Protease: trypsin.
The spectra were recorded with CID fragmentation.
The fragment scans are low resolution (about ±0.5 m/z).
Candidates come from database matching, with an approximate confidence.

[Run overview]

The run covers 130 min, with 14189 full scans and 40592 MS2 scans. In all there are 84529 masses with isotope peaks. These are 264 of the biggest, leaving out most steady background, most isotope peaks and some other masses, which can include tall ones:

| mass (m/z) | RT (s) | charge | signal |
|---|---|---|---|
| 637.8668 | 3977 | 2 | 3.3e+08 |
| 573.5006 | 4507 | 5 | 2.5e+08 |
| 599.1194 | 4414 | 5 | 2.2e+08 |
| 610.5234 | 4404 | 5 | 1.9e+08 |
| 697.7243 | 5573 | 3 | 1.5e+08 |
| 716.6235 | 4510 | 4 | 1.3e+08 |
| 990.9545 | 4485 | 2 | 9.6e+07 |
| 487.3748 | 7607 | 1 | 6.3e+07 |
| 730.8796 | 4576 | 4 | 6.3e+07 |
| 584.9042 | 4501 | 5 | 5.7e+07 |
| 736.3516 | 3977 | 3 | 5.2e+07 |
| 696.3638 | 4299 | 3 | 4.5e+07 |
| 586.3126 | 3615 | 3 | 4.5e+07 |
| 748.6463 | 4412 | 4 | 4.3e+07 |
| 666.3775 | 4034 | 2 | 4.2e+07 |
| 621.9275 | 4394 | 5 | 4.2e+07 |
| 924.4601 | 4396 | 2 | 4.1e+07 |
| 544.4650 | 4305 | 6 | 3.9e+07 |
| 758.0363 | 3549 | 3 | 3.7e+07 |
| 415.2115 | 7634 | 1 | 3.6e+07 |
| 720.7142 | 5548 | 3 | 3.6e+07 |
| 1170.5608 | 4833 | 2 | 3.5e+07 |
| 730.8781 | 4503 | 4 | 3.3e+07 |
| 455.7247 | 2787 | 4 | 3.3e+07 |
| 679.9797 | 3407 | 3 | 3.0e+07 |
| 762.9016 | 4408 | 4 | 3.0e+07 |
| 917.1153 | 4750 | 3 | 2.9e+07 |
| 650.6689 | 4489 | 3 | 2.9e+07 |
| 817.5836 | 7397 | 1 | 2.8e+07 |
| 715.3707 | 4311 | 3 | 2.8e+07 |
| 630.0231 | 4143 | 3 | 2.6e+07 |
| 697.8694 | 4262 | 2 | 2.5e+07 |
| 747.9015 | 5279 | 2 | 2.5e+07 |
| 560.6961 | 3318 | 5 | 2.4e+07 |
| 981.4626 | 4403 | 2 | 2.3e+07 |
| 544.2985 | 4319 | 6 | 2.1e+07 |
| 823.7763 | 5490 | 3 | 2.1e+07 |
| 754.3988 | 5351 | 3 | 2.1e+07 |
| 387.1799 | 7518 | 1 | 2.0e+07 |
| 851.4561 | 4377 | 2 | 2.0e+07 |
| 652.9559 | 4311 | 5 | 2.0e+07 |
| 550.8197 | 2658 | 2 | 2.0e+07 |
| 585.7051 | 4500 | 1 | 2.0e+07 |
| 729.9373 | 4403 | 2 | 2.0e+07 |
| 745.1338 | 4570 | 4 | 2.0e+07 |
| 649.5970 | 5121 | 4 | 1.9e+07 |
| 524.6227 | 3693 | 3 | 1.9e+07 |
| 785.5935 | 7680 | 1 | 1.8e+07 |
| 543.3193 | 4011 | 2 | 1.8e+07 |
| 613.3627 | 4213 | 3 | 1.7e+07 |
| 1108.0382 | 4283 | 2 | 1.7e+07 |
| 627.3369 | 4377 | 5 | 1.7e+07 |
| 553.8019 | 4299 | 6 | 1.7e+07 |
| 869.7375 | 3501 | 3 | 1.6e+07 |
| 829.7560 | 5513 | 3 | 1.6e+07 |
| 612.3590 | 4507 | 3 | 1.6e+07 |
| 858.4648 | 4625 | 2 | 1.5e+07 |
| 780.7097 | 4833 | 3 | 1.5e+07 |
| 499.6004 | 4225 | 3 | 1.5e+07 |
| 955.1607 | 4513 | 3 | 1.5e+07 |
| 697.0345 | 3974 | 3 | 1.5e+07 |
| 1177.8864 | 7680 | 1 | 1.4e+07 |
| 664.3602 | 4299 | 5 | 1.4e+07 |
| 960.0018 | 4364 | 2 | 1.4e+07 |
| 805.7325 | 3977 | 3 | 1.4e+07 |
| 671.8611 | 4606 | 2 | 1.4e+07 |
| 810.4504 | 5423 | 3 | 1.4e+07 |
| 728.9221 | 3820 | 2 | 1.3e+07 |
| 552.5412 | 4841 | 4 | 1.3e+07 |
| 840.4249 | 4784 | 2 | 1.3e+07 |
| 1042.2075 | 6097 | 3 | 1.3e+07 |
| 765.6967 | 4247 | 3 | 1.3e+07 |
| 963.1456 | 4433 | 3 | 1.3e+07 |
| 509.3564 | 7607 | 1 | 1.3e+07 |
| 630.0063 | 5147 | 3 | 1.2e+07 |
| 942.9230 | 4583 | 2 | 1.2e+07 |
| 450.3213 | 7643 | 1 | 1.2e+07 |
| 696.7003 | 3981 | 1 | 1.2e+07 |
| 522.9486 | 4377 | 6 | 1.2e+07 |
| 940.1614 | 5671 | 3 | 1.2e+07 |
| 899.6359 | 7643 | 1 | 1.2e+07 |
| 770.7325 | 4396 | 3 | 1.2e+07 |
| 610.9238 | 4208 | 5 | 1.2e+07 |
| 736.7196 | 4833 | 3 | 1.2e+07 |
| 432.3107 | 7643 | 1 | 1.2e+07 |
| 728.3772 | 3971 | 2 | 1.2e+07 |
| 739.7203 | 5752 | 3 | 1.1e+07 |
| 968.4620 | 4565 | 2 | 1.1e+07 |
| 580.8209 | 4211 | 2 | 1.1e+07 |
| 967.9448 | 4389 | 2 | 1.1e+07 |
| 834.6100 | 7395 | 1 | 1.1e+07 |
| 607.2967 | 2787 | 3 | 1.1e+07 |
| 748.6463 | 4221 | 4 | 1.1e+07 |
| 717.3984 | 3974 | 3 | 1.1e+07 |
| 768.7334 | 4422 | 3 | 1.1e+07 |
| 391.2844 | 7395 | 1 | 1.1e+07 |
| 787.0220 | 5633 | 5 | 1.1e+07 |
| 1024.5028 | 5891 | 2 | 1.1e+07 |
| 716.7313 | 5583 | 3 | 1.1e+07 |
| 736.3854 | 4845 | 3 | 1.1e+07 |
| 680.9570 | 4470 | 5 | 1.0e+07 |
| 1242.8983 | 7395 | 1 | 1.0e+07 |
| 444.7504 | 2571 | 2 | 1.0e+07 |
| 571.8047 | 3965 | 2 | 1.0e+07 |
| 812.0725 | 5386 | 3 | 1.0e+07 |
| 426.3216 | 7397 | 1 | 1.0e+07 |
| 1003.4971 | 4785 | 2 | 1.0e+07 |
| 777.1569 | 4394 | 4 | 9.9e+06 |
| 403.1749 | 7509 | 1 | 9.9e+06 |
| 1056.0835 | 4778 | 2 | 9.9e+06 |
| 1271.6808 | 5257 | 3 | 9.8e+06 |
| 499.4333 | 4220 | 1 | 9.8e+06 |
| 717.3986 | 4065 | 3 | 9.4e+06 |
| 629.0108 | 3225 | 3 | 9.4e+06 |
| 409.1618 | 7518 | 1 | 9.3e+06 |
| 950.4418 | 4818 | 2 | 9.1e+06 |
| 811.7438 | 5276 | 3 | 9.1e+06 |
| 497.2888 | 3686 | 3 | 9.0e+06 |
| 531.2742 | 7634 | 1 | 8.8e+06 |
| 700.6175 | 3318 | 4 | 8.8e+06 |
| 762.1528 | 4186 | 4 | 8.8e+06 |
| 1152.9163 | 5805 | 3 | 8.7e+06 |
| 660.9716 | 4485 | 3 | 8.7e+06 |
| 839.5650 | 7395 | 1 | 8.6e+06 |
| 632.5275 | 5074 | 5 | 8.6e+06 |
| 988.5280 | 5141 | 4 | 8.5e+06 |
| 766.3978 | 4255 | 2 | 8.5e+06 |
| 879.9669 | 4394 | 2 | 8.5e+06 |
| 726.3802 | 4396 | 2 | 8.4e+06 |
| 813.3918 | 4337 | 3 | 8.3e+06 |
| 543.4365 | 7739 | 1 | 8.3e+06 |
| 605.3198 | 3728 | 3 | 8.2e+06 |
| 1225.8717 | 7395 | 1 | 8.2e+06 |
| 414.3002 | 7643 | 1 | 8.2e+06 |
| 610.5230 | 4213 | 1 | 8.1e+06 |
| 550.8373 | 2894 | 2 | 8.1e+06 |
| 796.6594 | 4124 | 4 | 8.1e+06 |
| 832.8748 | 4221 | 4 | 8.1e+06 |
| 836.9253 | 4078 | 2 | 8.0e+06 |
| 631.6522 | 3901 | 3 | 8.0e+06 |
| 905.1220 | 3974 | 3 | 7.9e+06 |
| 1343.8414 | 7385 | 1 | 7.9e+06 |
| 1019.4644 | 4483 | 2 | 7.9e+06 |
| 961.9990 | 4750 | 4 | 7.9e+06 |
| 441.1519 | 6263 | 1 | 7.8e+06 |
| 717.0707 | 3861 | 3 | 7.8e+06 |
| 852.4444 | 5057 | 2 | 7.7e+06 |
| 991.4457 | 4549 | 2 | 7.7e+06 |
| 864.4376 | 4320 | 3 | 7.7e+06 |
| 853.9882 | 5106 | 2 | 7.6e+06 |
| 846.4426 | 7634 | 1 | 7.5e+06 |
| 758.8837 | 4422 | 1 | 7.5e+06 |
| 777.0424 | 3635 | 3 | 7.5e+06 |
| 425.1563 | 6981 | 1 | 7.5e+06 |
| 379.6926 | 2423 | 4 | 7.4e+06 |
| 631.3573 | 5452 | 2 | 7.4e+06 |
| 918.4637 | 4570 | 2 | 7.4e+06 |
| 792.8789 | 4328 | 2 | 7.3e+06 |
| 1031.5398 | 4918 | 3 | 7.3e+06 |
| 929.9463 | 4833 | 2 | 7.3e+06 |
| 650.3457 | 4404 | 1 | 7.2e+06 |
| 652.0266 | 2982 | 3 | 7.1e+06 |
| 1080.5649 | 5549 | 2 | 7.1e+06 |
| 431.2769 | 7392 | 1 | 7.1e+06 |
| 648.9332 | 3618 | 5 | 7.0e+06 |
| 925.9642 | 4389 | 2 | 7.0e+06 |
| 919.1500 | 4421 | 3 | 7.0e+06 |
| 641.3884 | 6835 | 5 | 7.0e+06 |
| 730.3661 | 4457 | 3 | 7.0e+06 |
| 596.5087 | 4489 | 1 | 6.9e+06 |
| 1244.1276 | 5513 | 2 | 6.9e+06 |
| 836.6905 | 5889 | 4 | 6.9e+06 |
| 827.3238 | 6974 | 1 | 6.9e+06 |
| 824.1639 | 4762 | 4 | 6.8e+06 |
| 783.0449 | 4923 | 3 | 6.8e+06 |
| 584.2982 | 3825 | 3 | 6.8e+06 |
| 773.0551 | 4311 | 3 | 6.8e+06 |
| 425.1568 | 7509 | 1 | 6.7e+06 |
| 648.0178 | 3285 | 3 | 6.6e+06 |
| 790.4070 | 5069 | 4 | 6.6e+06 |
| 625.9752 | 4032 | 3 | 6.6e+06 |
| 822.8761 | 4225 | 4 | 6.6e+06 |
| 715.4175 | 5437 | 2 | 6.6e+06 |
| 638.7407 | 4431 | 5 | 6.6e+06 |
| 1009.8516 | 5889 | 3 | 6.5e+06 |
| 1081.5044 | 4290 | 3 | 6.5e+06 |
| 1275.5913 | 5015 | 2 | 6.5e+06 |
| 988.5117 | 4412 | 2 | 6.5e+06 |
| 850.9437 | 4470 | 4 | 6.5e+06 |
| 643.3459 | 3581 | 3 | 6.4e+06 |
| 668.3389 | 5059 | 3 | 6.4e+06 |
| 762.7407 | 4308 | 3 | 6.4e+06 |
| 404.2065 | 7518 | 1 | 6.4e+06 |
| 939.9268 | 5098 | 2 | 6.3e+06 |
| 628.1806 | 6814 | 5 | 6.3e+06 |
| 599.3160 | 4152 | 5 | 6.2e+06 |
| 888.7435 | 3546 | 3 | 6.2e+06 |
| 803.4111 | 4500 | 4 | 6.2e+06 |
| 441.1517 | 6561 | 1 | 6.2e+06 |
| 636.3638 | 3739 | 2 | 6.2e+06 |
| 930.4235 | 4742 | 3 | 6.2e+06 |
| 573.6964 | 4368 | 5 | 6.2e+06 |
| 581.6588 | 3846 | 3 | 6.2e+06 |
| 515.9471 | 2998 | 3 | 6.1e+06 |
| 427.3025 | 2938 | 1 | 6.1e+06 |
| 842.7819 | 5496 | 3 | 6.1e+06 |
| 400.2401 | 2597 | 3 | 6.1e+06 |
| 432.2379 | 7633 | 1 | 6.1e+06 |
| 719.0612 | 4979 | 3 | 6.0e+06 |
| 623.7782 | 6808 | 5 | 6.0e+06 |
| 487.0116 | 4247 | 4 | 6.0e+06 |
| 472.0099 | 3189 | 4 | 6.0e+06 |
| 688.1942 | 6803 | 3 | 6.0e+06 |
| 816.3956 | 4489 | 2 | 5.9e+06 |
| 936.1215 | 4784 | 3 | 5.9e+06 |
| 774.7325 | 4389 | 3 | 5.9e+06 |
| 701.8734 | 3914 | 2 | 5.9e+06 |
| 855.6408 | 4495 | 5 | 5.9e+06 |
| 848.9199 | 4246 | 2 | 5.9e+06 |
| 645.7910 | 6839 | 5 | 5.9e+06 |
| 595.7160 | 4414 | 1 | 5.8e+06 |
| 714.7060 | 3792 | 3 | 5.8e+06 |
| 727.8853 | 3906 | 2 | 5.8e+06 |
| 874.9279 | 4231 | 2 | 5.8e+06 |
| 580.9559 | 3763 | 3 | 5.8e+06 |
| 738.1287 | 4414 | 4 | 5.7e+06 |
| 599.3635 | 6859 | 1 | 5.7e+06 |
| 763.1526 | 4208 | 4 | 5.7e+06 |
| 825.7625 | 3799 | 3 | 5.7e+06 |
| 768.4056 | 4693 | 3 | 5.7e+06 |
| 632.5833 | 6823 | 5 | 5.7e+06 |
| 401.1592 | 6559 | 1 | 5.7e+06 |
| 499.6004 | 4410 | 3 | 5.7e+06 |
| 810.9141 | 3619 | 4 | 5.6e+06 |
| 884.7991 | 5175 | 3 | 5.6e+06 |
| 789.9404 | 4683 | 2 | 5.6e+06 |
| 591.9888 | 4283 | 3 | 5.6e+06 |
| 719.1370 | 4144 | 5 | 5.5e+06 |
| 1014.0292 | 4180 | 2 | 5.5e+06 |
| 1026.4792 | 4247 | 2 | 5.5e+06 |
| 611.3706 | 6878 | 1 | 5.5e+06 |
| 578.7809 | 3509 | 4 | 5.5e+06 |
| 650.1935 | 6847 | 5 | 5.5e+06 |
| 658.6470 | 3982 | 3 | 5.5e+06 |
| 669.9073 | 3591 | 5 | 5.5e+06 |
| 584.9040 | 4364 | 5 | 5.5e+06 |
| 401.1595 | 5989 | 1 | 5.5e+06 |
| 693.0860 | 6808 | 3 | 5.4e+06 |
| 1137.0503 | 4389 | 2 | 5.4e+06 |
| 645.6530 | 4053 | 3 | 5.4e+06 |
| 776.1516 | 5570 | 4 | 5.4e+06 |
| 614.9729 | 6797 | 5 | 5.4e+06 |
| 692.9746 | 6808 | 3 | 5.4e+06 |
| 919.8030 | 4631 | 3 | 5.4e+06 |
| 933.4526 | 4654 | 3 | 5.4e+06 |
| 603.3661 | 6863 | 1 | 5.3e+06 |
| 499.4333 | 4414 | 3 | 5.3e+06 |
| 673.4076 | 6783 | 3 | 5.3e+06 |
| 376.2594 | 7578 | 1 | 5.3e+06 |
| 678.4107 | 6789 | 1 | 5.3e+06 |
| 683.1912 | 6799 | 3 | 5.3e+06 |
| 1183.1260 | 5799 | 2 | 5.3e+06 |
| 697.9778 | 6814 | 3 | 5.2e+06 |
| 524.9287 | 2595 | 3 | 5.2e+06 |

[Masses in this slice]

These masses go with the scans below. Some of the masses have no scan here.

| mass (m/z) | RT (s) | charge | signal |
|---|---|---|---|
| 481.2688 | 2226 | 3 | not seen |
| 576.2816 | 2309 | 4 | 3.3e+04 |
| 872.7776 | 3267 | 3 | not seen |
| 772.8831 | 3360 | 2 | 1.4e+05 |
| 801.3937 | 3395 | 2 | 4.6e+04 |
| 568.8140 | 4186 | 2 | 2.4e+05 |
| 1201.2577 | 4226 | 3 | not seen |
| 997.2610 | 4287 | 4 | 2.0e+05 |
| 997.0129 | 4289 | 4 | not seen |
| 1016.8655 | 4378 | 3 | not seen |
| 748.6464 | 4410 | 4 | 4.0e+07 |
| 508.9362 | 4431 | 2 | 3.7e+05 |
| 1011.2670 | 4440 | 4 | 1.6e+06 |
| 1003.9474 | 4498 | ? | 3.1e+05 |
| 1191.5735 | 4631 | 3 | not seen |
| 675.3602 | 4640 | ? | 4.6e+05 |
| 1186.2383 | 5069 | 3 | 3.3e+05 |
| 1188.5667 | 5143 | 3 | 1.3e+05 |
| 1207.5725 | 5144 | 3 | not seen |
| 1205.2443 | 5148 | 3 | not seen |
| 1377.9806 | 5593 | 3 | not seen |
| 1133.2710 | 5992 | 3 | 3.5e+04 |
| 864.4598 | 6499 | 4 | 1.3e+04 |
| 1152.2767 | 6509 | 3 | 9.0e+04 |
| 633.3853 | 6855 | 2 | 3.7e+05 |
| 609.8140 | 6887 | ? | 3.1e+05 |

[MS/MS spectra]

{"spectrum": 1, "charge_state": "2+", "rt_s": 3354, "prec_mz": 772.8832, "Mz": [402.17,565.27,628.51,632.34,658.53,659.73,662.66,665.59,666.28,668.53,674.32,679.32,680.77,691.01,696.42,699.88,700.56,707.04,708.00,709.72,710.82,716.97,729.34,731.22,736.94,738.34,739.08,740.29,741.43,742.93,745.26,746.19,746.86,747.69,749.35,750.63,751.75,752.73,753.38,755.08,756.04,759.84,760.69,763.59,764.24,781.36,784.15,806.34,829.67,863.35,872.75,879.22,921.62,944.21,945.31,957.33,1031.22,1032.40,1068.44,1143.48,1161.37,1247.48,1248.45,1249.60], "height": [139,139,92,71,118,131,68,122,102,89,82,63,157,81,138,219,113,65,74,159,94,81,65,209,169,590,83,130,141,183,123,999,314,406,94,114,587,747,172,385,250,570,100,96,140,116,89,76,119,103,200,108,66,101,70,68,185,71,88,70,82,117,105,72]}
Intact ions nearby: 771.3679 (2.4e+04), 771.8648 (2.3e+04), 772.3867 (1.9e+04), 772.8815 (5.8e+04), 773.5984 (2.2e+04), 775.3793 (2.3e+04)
Fragment annotation: 402.17 [y3] | 565.27 [y4] | 666.28 [y5] | 680.77 [y11 2+] | 746.19 [b7-H2O] | 781.36 [y6] | 879.22 [b8] | 944.21 [y7] | 945.31 [y7 iso1] | 1031.22 [y8] | 1032.40 [y8 iso1] | 1247.48 [y10] | 1248.45 [y10 iso1]
Peptide matches:
1) LAISESYDTYINR	0.99

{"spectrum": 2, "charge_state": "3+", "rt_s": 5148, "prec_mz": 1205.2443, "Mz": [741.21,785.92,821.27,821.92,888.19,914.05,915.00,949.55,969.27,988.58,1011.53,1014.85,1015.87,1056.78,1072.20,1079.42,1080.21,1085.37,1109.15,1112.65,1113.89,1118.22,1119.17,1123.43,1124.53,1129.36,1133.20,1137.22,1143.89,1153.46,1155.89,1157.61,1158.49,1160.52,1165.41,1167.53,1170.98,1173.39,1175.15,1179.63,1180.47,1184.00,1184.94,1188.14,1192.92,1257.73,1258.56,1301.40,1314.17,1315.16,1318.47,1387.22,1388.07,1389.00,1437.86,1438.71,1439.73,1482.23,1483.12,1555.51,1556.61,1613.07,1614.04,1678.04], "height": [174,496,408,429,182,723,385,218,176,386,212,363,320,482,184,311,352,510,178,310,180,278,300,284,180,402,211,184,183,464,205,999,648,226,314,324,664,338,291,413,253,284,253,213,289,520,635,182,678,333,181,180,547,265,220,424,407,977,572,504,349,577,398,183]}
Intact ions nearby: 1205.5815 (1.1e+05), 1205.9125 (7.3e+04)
Fragment annotation: 914.05 [y17 2+] | 949.55 [y18 2+] | 969.27 [b8-H2O] | 1014.85 [y9 or y19 2+] | 1079.42 [y20 2+] | 1118.22 [y31 3+] | 1129.36 [y21 2+] | 1137.22 [y32 3+] | 1157.61 [y22 2+] | 1192.92 [y23 2+] | 1257.73 [y24 2+] | 1258.56 [y11] | 1314.17 [y25 2+] | 1388.07 [y26 2+] | 1438.71 [y27 2+ or b13-H2O] | 1482.23 [y28 2+] | 1555.51 [y29 2+] | 1613.07 [y30 2+] | 1678.04 [b31 2+]
Peptide matches:
1) (cam)-FGQDFSTFLEAGVEMAGQAPSQEDRAQVVSNLK	0.40
2) FGQD(cam)FSTFLEAGVEMAGQAPSQEDRAQVVSNLK	0.10

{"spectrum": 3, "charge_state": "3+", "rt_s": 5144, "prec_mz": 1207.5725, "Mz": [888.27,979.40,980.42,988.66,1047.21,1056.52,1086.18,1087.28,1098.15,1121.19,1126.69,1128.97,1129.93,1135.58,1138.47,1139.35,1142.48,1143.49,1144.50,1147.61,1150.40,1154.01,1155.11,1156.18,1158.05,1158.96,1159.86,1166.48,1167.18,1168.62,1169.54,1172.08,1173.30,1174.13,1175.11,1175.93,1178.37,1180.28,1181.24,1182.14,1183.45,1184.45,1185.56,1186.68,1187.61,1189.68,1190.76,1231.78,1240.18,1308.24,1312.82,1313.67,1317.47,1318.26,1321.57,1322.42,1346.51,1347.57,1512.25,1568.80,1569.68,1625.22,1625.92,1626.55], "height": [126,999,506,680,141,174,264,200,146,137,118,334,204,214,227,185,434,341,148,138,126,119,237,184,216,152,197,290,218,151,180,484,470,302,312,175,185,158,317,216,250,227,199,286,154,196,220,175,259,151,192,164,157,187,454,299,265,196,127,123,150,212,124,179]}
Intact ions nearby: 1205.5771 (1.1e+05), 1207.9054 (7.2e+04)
Fragment annotation: no assignments
Peptide matches: no confident match

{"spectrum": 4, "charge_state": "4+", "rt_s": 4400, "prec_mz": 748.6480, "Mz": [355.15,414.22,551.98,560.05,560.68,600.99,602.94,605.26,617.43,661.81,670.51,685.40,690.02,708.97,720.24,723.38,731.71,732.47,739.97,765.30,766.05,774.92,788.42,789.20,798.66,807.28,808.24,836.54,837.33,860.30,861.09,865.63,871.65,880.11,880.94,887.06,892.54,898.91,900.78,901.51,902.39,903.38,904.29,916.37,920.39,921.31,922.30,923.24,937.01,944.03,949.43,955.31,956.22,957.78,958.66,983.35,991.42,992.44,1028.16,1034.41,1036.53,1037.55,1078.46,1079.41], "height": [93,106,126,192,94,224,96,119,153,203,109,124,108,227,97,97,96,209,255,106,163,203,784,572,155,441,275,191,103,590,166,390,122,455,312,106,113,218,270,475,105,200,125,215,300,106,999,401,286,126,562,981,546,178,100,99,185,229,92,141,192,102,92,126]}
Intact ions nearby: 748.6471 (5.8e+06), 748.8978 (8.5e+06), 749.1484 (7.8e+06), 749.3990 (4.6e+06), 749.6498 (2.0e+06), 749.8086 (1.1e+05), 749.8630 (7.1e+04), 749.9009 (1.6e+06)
Fragment annotation: 355.15 [y3] | 414.22 [b4] | 605.26 [y5] | 720.24 [y6] | 765.30 [y15 2+ or b8-H2O] | 788.42 [b16 2+] | 807.28 [y7] | 808.24 [y7 iso1] | 860.30 [y26 3+] | 865.63 [b18 2+] | 880.11 [b27 3+ or y17 2+] | 920.39 [y8] | 921.31 [y8 iso1] | 922.30 [y28 3+] | 937.01 [y18 2+] | 955.31 [y29 3+] | 957.78 [b20 2+] | 991.42 [y9] | 1034.41 [y20 2+] | 1036.53 [b22 2+] | 1078.46 [y10]
Peptide matches:
1) KVADALANAAGHLDDLPGALSALSDLHAHK	0.99

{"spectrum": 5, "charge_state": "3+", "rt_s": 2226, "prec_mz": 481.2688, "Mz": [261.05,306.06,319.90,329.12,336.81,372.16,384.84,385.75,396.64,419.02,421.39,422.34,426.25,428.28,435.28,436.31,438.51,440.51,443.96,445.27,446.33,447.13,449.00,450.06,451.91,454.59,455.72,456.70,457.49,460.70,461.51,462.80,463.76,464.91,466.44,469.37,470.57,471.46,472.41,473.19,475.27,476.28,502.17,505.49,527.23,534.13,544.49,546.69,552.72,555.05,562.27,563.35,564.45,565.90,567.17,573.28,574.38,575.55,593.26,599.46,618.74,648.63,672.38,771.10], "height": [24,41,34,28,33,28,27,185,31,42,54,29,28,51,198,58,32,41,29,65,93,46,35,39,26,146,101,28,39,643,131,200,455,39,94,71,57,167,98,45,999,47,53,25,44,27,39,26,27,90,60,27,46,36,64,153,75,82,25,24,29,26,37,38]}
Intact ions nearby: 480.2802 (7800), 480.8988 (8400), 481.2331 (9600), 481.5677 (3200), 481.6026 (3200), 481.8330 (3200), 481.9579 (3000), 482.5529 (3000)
Fragment annotation: 385.75 [b6 2+] | 435.28 [b7 2+] | 475.27 [precursor-H2O 3+] | 573.28 [y5] | 574.38 [y5 iso1] | 672.38 [y6]
Peptide matches:
1) RHFTDLVAIQNK	0.99

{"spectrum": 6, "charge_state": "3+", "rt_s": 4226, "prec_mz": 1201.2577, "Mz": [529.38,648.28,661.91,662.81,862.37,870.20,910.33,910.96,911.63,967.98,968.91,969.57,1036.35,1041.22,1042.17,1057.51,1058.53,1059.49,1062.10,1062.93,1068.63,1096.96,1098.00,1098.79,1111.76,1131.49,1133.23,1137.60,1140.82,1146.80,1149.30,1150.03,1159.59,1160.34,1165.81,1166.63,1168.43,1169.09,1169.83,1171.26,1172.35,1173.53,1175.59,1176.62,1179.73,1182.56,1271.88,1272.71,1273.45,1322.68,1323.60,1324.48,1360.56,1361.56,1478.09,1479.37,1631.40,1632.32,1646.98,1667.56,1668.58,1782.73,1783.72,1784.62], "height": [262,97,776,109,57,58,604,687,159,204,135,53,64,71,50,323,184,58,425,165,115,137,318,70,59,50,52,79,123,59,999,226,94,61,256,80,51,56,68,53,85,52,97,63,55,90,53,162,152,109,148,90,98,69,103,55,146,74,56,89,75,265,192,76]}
Fragment annotation: 529.38 [y10 2+] | 648.28 [y6] | 661.91 [y13 2+] | 910.96 [y18 2+] | 967.98 [y19 2+] | 1057.51 [y10] | 1058.53 [y10 iso1] | 1111.76 [y22 2+] | 1273.45 [b25 2+] | 1322.68 [y13] | 1323.60 [b12] | 1324.48 [b12 iso1] | 1478.09 [b29 2+] | 1631.40 [b32 2+] | 1667.56 [b16] | 1668.58 [b16 iso1] | 1782.73 [b17] | 1783.72 [b17 iso1]
Peptide matches:
1) LDSPPSFDSIYTGSSLDPPSSEPPAPPSQPPLPPK	0.90

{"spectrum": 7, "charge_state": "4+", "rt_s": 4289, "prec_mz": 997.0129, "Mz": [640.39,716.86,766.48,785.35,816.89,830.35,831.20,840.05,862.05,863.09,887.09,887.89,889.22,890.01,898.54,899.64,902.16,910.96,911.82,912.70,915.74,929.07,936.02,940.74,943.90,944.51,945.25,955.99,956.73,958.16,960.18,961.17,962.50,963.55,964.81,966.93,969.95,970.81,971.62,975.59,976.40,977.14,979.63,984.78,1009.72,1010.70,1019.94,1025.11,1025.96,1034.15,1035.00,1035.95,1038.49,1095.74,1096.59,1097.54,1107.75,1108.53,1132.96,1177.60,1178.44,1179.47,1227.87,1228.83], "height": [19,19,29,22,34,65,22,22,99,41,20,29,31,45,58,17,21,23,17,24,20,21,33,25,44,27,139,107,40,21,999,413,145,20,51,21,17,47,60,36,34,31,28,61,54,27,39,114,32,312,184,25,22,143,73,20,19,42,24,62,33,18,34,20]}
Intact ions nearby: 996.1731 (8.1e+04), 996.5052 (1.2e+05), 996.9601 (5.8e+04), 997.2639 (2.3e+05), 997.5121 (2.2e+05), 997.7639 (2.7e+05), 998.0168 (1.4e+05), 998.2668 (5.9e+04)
Fragment annotation: 862.05 [y17 2+] | 955.99 [b16 2+] | 960.18 [y19 2+] | 1025.11 [b18-H2O 2+] | 1034.15 [b18 2+] | 1095.74 [y22 2+]
Peptide matches:
1) FVPREEGPYEVEVTYDGVPVPGSPFPLEAVAPTKPSK	0.90

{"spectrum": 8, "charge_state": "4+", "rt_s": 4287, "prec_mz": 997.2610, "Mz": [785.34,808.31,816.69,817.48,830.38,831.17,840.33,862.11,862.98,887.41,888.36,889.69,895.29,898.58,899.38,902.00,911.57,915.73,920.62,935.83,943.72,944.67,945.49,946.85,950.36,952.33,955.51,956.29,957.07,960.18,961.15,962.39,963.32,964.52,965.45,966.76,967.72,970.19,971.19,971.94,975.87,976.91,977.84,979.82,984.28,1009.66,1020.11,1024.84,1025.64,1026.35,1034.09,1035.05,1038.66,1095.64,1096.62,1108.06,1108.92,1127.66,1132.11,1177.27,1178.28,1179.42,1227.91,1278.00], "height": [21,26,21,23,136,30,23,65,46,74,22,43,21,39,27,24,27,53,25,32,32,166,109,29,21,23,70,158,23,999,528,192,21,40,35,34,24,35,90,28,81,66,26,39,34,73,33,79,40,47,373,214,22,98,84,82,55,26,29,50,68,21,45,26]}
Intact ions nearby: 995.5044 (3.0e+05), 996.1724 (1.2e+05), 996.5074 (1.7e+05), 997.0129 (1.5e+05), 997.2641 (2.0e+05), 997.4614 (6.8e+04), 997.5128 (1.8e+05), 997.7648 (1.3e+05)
Fragment annotation: 956.29 [b16 2+] | 960.18 [y19 2+] | 971.19 [y28 3+] | 1034.09 [b18 2+] | 1095.64 [y22 2+]
Peptide matches:
1) FVPREEGPYEVEVTYDGVPVPGSPFPLEAVAPTKPSK at M+1	0.40

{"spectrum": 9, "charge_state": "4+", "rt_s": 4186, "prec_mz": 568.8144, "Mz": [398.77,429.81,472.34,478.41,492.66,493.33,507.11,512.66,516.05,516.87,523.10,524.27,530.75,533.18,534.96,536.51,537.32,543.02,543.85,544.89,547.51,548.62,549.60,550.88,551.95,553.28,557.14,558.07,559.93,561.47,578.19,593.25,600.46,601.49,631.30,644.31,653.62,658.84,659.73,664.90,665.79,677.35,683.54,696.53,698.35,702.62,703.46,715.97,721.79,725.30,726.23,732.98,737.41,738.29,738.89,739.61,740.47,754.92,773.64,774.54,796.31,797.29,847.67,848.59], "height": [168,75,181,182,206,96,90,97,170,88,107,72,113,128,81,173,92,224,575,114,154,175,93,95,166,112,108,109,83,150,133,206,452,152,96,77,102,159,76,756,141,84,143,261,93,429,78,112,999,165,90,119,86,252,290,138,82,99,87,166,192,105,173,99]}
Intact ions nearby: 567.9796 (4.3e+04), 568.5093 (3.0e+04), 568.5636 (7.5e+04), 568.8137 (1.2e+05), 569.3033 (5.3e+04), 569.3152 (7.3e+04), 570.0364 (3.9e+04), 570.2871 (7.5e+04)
Fragment annotation: no assignments
Peptide matches: no reliable match

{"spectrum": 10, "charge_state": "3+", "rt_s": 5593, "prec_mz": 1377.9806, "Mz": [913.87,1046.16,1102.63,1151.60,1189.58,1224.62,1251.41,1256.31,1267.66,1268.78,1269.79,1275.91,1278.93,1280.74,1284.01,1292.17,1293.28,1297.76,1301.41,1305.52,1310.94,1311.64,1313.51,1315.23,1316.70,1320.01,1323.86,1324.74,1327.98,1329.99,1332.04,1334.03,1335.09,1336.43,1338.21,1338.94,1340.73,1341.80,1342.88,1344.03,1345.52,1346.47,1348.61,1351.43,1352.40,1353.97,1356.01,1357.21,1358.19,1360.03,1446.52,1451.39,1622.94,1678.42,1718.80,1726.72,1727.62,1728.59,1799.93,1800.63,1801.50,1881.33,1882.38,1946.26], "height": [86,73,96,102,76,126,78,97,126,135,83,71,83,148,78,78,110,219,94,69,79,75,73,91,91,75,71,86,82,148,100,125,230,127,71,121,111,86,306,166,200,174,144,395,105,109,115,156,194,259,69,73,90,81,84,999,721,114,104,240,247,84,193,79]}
Fragment annotation: 1102.63 [y19 2+] | 1267.66 [y23 2+] | 1340.73 [y12-H2O] | 1341.80 [y12-H2O iso1] | 1351.43 [b11-H2O] | 1352.40 [b11-H2O iso1] | 1446.52 [y26 2+] | 1718.80 [b30-H2O 2+] | 1726.72 [y31 2+] | 1799.93 [y32 2+] | 1881.33 [y33 2+]
Peptide matches:
1) IQQYFPSNYVEDISAGDAEEMEKQIIEDNPLGSLC(cam)K at M+1	0.50

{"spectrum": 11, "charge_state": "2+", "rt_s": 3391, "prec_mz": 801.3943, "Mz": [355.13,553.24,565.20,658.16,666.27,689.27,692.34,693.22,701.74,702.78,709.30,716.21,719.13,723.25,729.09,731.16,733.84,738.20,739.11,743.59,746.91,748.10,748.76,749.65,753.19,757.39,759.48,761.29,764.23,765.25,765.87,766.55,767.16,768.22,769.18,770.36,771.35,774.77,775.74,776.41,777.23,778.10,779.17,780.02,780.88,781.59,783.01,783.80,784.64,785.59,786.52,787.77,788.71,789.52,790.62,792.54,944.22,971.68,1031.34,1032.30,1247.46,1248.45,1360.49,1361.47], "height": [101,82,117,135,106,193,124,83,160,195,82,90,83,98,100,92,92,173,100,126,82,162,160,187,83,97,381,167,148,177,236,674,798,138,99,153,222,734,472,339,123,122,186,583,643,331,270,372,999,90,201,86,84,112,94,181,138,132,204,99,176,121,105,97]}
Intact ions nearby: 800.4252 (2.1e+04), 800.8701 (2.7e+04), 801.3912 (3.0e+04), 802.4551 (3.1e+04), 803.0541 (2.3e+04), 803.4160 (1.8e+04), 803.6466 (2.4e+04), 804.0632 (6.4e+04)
Fragment annotation: 355.13 [b3] | 553.24 [b5-H2O] | 565.20 [y4] | 658.16 [b6] | 666.27 [y5] | 781.59 [y6] | 792.54 [precursor-H2O 2+] | 944.22 [y7] | 1031.34 [y8] | 1032.30 [y8 iso1] | 1247.46 [y10] | 1248.45 [y10 iso1] | 1360.49 [y11] | 1361.47 [y11 iso1]
Peptide matches:
1) (cam)-LAISESYDTYINR	0.35

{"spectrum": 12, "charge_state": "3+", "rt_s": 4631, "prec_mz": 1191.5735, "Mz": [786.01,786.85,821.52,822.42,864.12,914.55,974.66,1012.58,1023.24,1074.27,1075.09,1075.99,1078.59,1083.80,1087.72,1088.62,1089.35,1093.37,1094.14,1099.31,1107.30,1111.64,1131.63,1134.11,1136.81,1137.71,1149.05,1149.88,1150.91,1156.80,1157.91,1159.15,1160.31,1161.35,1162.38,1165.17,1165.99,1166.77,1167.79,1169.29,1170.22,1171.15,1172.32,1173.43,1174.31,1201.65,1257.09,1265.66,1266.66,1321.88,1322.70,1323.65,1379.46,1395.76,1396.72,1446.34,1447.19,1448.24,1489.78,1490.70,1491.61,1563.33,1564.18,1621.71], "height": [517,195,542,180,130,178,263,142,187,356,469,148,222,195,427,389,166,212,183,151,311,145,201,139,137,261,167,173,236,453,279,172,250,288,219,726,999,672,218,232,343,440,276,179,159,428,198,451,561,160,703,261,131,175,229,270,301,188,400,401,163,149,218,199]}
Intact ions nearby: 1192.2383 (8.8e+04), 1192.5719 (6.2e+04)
Fragment annotation: 786.01 [y14 2+] | 821.52 [y15 2+] | 1023.24 [y19 2+] | 1087.72 [y20 2+] | 1111.64 [y10-H2O] | 1149.05 [b22-H2O 2+] | 1165.99 [y22 2+] | 1265.66 [y24 2+] | 1395.76 [y26 2+] | 1446.34 [y27 2+] | 1489.78 [y28 2+] | 1563.33 [y29 2+]
Peptide matches:
1) FGQDFSTFLEAGVEM(ox)AGQAPSQEDRAQVVSNLK	0.90

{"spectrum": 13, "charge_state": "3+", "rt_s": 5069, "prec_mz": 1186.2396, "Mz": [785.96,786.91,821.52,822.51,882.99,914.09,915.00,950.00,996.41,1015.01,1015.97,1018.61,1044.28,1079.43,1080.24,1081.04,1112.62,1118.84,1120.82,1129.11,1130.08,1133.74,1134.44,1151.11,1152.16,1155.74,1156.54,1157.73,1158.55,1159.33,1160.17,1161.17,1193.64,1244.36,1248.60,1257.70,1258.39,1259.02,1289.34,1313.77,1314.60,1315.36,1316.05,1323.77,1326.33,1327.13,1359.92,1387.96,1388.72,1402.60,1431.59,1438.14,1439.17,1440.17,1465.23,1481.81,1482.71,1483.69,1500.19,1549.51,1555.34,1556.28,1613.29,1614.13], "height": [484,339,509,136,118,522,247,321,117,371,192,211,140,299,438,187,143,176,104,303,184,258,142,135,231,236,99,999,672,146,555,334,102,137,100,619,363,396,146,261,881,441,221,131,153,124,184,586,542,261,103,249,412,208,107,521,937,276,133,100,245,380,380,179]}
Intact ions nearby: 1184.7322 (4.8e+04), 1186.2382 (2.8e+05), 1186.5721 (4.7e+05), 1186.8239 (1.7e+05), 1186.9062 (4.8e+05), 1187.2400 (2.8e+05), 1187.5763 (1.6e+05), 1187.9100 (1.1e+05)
Against scan 12, this peptide measures about 16.00 Da lighter. Moved by the same mass, divided by the ion's charge: that scan's y22 2+ to 1157.73, y24 2+ to 1257.70, y26 2+ to 1387.96, y28 2+ to 1481.81.
Fragment annotation: 914.09 [y17 2+] | 1015.01 [y9] | 1015.97 [y9 iso1] | 1129.11 [y21 2+] | 1155.74 [b10-NH3] | 1156.54 [b10-NH3 iso1] | 1157.73 [y22 2+] | 1257.70 [y24 2+] | 1259.02 [y11] | 1314.60 [y25 2+] | 1387.96 [y26 2+] | 1481.81 [y28 2+]
Peptide matches:
1) FGQDFSTFLEAGVEMAGQAPSQEDRAQVVSNLK	0.90

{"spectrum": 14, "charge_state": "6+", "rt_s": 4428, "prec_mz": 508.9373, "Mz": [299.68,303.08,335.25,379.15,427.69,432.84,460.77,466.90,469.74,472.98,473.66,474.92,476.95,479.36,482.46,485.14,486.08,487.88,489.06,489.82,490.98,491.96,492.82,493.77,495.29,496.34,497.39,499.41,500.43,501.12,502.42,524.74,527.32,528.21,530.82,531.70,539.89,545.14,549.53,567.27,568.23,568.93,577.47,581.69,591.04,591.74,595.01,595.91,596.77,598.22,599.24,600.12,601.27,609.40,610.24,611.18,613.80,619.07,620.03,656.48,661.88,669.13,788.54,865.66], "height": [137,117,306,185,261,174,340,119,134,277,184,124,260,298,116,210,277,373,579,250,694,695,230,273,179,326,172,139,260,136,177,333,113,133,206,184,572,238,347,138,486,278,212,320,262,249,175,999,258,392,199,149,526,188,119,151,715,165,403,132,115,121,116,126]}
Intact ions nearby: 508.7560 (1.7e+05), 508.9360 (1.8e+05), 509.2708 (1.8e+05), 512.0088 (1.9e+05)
Fragment annotation: 299.68 [b6 2+] | 335.25 [b7 2+] | 485.14 [b5] | 491.96 [b11 2+] | 549.53 [y4] | 568.23 [y16 3+ or y10 2+] | 598.22 [b6] | 599.24 [b6 iso1] | 601.27 [b19 3+] | 788.54 [b16 2+] | 865.66 [b18 2+]
Peptide matches:
1) KVADALANAAGHLDDLPGALSALSDLH(cam)AHK	0.15
2) KVADALANAAGHLDDLPGALSALSDLHAH(cam)K	0.10

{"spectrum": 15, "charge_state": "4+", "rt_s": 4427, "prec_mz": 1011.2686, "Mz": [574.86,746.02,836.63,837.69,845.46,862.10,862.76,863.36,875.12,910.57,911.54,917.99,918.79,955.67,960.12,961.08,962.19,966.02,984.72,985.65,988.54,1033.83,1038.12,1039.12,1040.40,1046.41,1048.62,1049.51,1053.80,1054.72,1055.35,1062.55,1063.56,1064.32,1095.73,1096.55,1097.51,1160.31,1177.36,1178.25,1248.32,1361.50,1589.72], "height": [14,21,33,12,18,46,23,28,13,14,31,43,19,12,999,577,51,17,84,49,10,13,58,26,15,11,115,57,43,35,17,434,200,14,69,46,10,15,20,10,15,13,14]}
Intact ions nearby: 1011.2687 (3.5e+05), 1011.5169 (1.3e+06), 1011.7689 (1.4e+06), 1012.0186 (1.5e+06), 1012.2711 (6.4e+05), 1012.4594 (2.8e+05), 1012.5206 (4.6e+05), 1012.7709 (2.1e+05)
Fragment annotation: no assignments
Peptide matches: not identified

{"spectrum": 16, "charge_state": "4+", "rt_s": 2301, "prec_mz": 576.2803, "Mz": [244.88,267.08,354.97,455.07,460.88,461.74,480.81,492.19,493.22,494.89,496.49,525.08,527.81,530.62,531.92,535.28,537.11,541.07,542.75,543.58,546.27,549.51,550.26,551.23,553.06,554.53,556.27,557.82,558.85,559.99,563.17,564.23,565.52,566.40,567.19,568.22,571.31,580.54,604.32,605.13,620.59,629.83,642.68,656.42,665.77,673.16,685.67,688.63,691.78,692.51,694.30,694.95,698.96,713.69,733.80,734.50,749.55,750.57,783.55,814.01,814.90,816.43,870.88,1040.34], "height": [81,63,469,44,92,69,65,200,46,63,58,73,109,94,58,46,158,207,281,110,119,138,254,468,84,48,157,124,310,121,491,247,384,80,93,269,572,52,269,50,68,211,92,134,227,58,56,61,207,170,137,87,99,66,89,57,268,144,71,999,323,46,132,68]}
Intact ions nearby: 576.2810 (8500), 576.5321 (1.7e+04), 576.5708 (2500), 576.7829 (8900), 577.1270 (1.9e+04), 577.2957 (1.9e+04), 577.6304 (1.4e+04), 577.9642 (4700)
Fragment annotation: 460.88 [y9 2+] | 492.19 [y5] | 493.22 [y5 iso1] | 535.28 [b8 2+] | 541.07 [b4] | 553.06 [y11 2+] | 563.17 [y6] | 604.32 [b15 3+] | 656.42 [b10 2+] | 691.78 [b11 2+] | 749.55 [b12 2+] | 814.01 [b13 2+] | 870.88 [b14 2+]
Peptide matches:
1) (cam)-RQAQQERDELADEIANSSGK	0.65

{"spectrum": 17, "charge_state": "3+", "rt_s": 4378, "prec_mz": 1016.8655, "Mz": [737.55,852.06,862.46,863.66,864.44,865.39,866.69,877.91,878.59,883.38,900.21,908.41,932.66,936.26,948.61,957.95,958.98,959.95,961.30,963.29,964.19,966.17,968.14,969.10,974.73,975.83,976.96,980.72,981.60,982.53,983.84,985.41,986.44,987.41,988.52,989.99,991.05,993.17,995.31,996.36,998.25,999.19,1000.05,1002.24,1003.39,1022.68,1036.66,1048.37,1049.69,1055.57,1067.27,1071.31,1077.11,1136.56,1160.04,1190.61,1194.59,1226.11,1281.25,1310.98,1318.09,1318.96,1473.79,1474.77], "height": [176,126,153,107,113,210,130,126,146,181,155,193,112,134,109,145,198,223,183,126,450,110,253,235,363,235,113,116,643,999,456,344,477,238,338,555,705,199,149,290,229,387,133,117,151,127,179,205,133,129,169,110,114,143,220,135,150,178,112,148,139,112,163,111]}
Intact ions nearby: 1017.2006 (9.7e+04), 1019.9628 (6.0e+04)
Fragment annotation: 737.55 [y14 2+] | 864.44 [y7] | 865.39 [b18 2+] | 982.53 [b11] | 1036.66 [b22 2+] | 1048.37 [y9] | 1136.56 [b24 2+] | 1190.61 [y23 2+] | 1226.11 [y24 2+] | 1318.09 [y26 2+] | 1473.79 [y14] | 1474.77 [y14 iso1]
Peptide matches:
1) KVADALANAAGHLDDLPGALSALSDLHAH(cam)K	0.20
2) KVADALANAAGHLDDLPGALSALSDLH(cam)AHK	0.15

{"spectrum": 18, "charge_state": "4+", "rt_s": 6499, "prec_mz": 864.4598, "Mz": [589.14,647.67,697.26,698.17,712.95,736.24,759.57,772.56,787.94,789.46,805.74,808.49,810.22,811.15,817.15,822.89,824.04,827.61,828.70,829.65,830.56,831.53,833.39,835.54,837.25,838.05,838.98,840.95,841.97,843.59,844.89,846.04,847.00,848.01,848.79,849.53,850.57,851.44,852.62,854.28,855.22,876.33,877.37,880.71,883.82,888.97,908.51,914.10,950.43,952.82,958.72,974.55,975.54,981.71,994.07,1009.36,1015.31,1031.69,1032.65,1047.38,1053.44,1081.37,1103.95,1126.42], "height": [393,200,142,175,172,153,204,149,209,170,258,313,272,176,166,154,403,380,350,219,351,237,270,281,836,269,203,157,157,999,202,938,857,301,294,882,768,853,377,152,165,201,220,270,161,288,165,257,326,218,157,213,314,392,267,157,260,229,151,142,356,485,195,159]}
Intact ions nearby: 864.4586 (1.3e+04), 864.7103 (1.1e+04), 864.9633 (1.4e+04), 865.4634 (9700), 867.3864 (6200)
Fragment annotation: 589.14 [y5] | 789.46 [y7] | 876.33 [y8] | 888.97 [y17 2+] | 981.71 [y28 3+] | 1031.69 [y19 2+] | 1081.37 [y20 2+]
Peptide matches:
1) GVAALTSDPAVQAIVLD(cam)TASDVLDKASSLIEEAK	0.10
2) GVAALTSDPAVQAIVLDTASD(cam)VLDKASSLIEEAK	0.10
3) GVAALTSDPAVQAIVLDTASDVLD(cam)KASSLIEEAK	0.10
4) GVAALTSDPAVQAIVLDTASDVLDK(cam)ASSLIEEAK	0.05

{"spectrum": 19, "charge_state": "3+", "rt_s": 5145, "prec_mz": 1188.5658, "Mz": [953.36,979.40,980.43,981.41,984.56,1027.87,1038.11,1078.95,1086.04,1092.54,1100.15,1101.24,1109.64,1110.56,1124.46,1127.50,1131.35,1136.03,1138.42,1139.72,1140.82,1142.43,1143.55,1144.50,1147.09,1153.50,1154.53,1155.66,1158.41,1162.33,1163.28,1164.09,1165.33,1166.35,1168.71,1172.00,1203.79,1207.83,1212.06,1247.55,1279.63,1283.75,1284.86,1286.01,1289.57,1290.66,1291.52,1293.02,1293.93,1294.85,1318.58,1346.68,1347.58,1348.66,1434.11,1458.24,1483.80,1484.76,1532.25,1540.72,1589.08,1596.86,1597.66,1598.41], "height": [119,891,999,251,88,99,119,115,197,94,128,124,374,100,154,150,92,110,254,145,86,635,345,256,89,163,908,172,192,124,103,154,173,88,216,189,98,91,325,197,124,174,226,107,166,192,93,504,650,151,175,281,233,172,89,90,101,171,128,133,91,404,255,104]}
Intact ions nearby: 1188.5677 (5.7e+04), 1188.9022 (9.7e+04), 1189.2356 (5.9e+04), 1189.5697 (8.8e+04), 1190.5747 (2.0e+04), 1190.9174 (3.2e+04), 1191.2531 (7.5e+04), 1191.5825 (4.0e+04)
Fragment annotation: 979.40 [y10] | 1027.87 [b18 2+] | 1109.64 [b19 2+] | 1142.43 [y11] | 1143.55 [y11 iso1] | 1289.57 [y12] | 1290.66 [y24 2+] | 1293.02 [b22 2+] | 1346.68 [y13] | 1347.58 [y13 iso1] | 1434.11 [b25 2+] | 1483.80 [b26 2+] | 1596.86 [y15 or b28 2+]
Peptide matches:
1) LYDVC(cam)PHVSDSGLFFDDSYGFYPGQVLIGPAK	0.90

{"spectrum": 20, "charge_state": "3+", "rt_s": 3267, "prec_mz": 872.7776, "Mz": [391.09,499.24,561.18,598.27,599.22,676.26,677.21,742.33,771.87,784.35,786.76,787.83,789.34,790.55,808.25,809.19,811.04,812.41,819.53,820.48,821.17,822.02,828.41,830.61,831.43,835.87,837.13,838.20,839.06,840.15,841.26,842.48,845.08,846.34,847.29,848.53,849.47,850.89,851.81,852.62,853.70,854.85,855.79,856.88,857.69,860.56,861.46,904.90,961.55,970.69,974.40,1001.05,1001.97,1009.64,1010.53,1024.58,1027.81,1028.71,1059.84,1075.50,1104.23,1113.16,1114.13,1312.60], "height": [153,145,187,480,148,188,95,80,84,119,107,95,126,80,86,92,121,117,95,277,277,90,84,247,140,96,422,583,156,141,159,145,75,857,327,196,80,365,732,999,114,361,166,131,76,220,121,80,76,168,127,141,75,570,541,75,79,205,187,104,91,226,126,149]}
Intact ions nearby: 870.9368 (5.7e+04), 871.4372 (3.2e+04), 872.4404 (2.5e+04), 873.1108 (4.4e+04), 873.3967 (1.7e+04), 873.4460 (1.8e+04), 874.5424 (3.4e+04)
Fragment annotation: no assignments
Peptide matches: unknown

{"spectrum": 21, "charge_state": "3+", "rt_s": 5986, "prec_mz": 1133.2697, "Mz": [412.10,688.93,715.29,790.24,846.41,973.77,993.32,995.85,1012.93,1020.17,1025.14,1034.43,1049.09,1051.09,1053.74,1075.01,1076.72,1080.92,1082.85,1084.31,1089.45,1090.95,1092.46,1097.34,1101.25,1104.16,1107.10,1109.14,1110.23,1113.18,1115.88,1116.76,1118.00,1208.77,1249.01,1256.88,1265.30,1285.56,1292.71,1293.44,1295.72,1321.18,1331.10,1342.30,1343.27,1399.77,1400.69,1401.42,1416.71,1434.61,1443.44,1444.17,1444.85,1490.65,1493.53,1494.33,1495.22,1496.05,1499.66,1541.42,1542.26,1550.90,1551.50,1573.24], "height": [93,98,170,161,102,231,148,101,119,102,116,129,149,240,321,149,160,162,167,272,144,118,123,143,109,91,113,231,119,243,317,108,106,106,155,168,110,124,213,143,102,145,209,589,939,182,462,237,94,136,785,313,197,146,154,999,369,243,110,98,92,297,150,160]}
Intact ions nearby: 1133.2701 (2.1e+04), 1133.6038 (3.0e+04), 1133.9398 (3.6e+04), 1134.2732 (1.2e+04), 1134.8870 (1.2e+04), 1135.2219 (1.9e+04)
Fragment annotation: 412.10 [b5] | 715.29 [b8] | 1109.14 [y21 2+] | 1208.77 [y23 2+] | 1342.30 [y26 2+] | 1399.77 [y27 2+] | 1443.44 [y28 2+]
Peptide matches:
1) GVAALTSDPAVQAIVLDTASDVLDKASSLIEEAK	0.60

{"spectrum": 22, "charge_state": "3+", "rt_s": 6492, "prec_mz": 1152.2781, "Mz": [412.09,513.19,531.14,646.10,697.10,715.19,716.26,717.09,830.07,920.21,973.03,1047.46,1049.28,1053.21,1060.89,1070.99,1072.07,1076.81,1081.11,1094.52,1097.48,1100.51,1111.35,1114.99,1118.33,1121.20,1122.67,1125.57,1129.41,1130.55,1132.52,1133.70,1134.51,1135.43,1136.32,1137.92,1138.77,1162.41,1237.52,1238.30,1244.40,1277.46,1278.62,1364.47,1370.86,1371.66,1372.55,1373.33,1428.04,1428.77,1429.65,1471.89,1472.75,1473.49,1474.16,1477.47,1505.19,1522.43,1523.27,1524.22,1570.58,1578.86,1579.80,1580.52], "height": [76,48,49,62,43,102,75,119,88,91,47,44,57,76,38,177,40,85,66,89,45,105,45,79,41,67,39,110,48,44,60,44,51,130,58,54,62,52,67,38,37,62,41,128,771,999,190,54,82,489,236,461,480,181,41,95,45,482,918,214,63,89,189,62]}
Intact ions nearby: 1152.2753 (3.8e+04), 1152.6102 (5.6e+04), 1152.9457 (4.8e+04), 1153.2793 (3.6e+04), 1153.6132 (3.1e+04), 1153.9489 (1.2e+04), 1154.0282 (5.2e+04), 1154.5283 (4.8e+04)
Fragment annotation: 412.09 [b5] | 513.19 [b6] | 715.19 [b8 or y20-H2O 3+] | 1076.81 [y31 3+] | 1081.11 [y20 2+] | 1094.52 [y32-H2O 3+] | 1100.51 [y32 3+] | 1132.52 [y10] | 1133.70 [y10 iso1] | 1137.92 [y21 2+] | 1370.86 [y26 2+] | 1428.04 [y27 2+] | 1471.89 [y28 2+] | 1522.43 [y29 2+] | 1578.86 [y30 2+]
Peptide matches:
1) GVAALTSDPAVQAIVLDTASDVLDKASSLIE(cam)EAK	0.15
2) GVAALTSDPAVQAIVLDTASDVLDKASSLIEE(cam)AK	0.15

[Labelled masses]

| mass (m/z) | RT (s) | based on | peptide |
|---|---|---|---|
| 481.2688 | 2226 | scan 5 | RHFTDLVAIQNK |
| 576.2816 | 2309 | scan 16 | (cam)-RQAQQERDELADEIANSSGK (uncertain) |
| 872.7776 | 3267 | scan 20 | unassigned |
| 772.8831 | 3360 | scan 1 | LAISESYDTYINR |
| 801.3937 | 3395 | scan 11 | (cam)-LAISESYDTYINR (only a guess) |
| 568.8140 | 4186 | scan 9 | unassigned |
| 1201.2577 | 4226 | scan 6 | LDSPPSFDSIYTGSSLDPPSSEPPAPPSQPPLPPK |
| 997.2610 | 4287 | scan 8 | FVPREEGPYEVEVTYDGVPVPGSPFPLEAVAPTKPSK at M+1 (only a guess) |
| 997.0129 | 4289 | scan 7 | FVPREEGPYEVEVTYDGVPVPGSPFPLEAVAPTKPSK |
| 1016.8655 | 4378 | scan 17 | KVADALANAAGHLDDLPGALSALSDLHAH(cam)K (only a guess) |
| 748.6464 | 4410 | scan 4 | KVADALANAAGHLDDLPGALSALSDLHAHK |
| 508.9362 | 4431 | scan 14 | KVADALANAAGHLDDLPGALSALSDLH(cam)AHK (only a guess) |
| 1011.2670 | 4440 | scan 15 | unassigned |
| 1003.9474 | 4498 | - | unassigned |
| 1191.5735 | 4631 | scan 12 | FGQDFSTFLEAGVEM(ox)AGQAPSQEDRAQVVSNLK |
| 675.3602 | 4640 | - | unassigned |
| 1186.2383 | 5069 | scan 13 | FGQDFSTFLEAGVEMAGQAPSQEDRAQVVSNLK |
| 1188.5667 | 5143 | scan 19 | LYDVC(cam)PHVSDSGLFFDDSYGFYPGQVLIGPAK |
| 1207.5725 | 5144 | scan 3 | unassigned |
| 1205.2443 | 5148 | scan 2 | (cam)-FGQDFSTFLEAGVEMAGQAPSQEDRAQVVSNLK (only a guess) |
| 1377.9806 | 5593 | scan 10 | IQQYFPSNYVEDISAGDAEEMEKQIIEDNPLGSLC(cam)K at M+1 (only a guess) |
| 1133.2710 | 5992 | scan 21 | GVAALTSDPAVQAIVLDTASDVLDKASSLIEEAK (uncertain) |
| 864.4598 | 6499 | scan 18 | GVAALTSDPAVQAIVLD(cam)TASDVLDKASSLIEEAK (only a guess) |
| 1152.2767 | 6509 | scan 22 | GVAALTSDPAVQAIVLDTASDVLDKASSLIE(cam)EAK (only a guess) |
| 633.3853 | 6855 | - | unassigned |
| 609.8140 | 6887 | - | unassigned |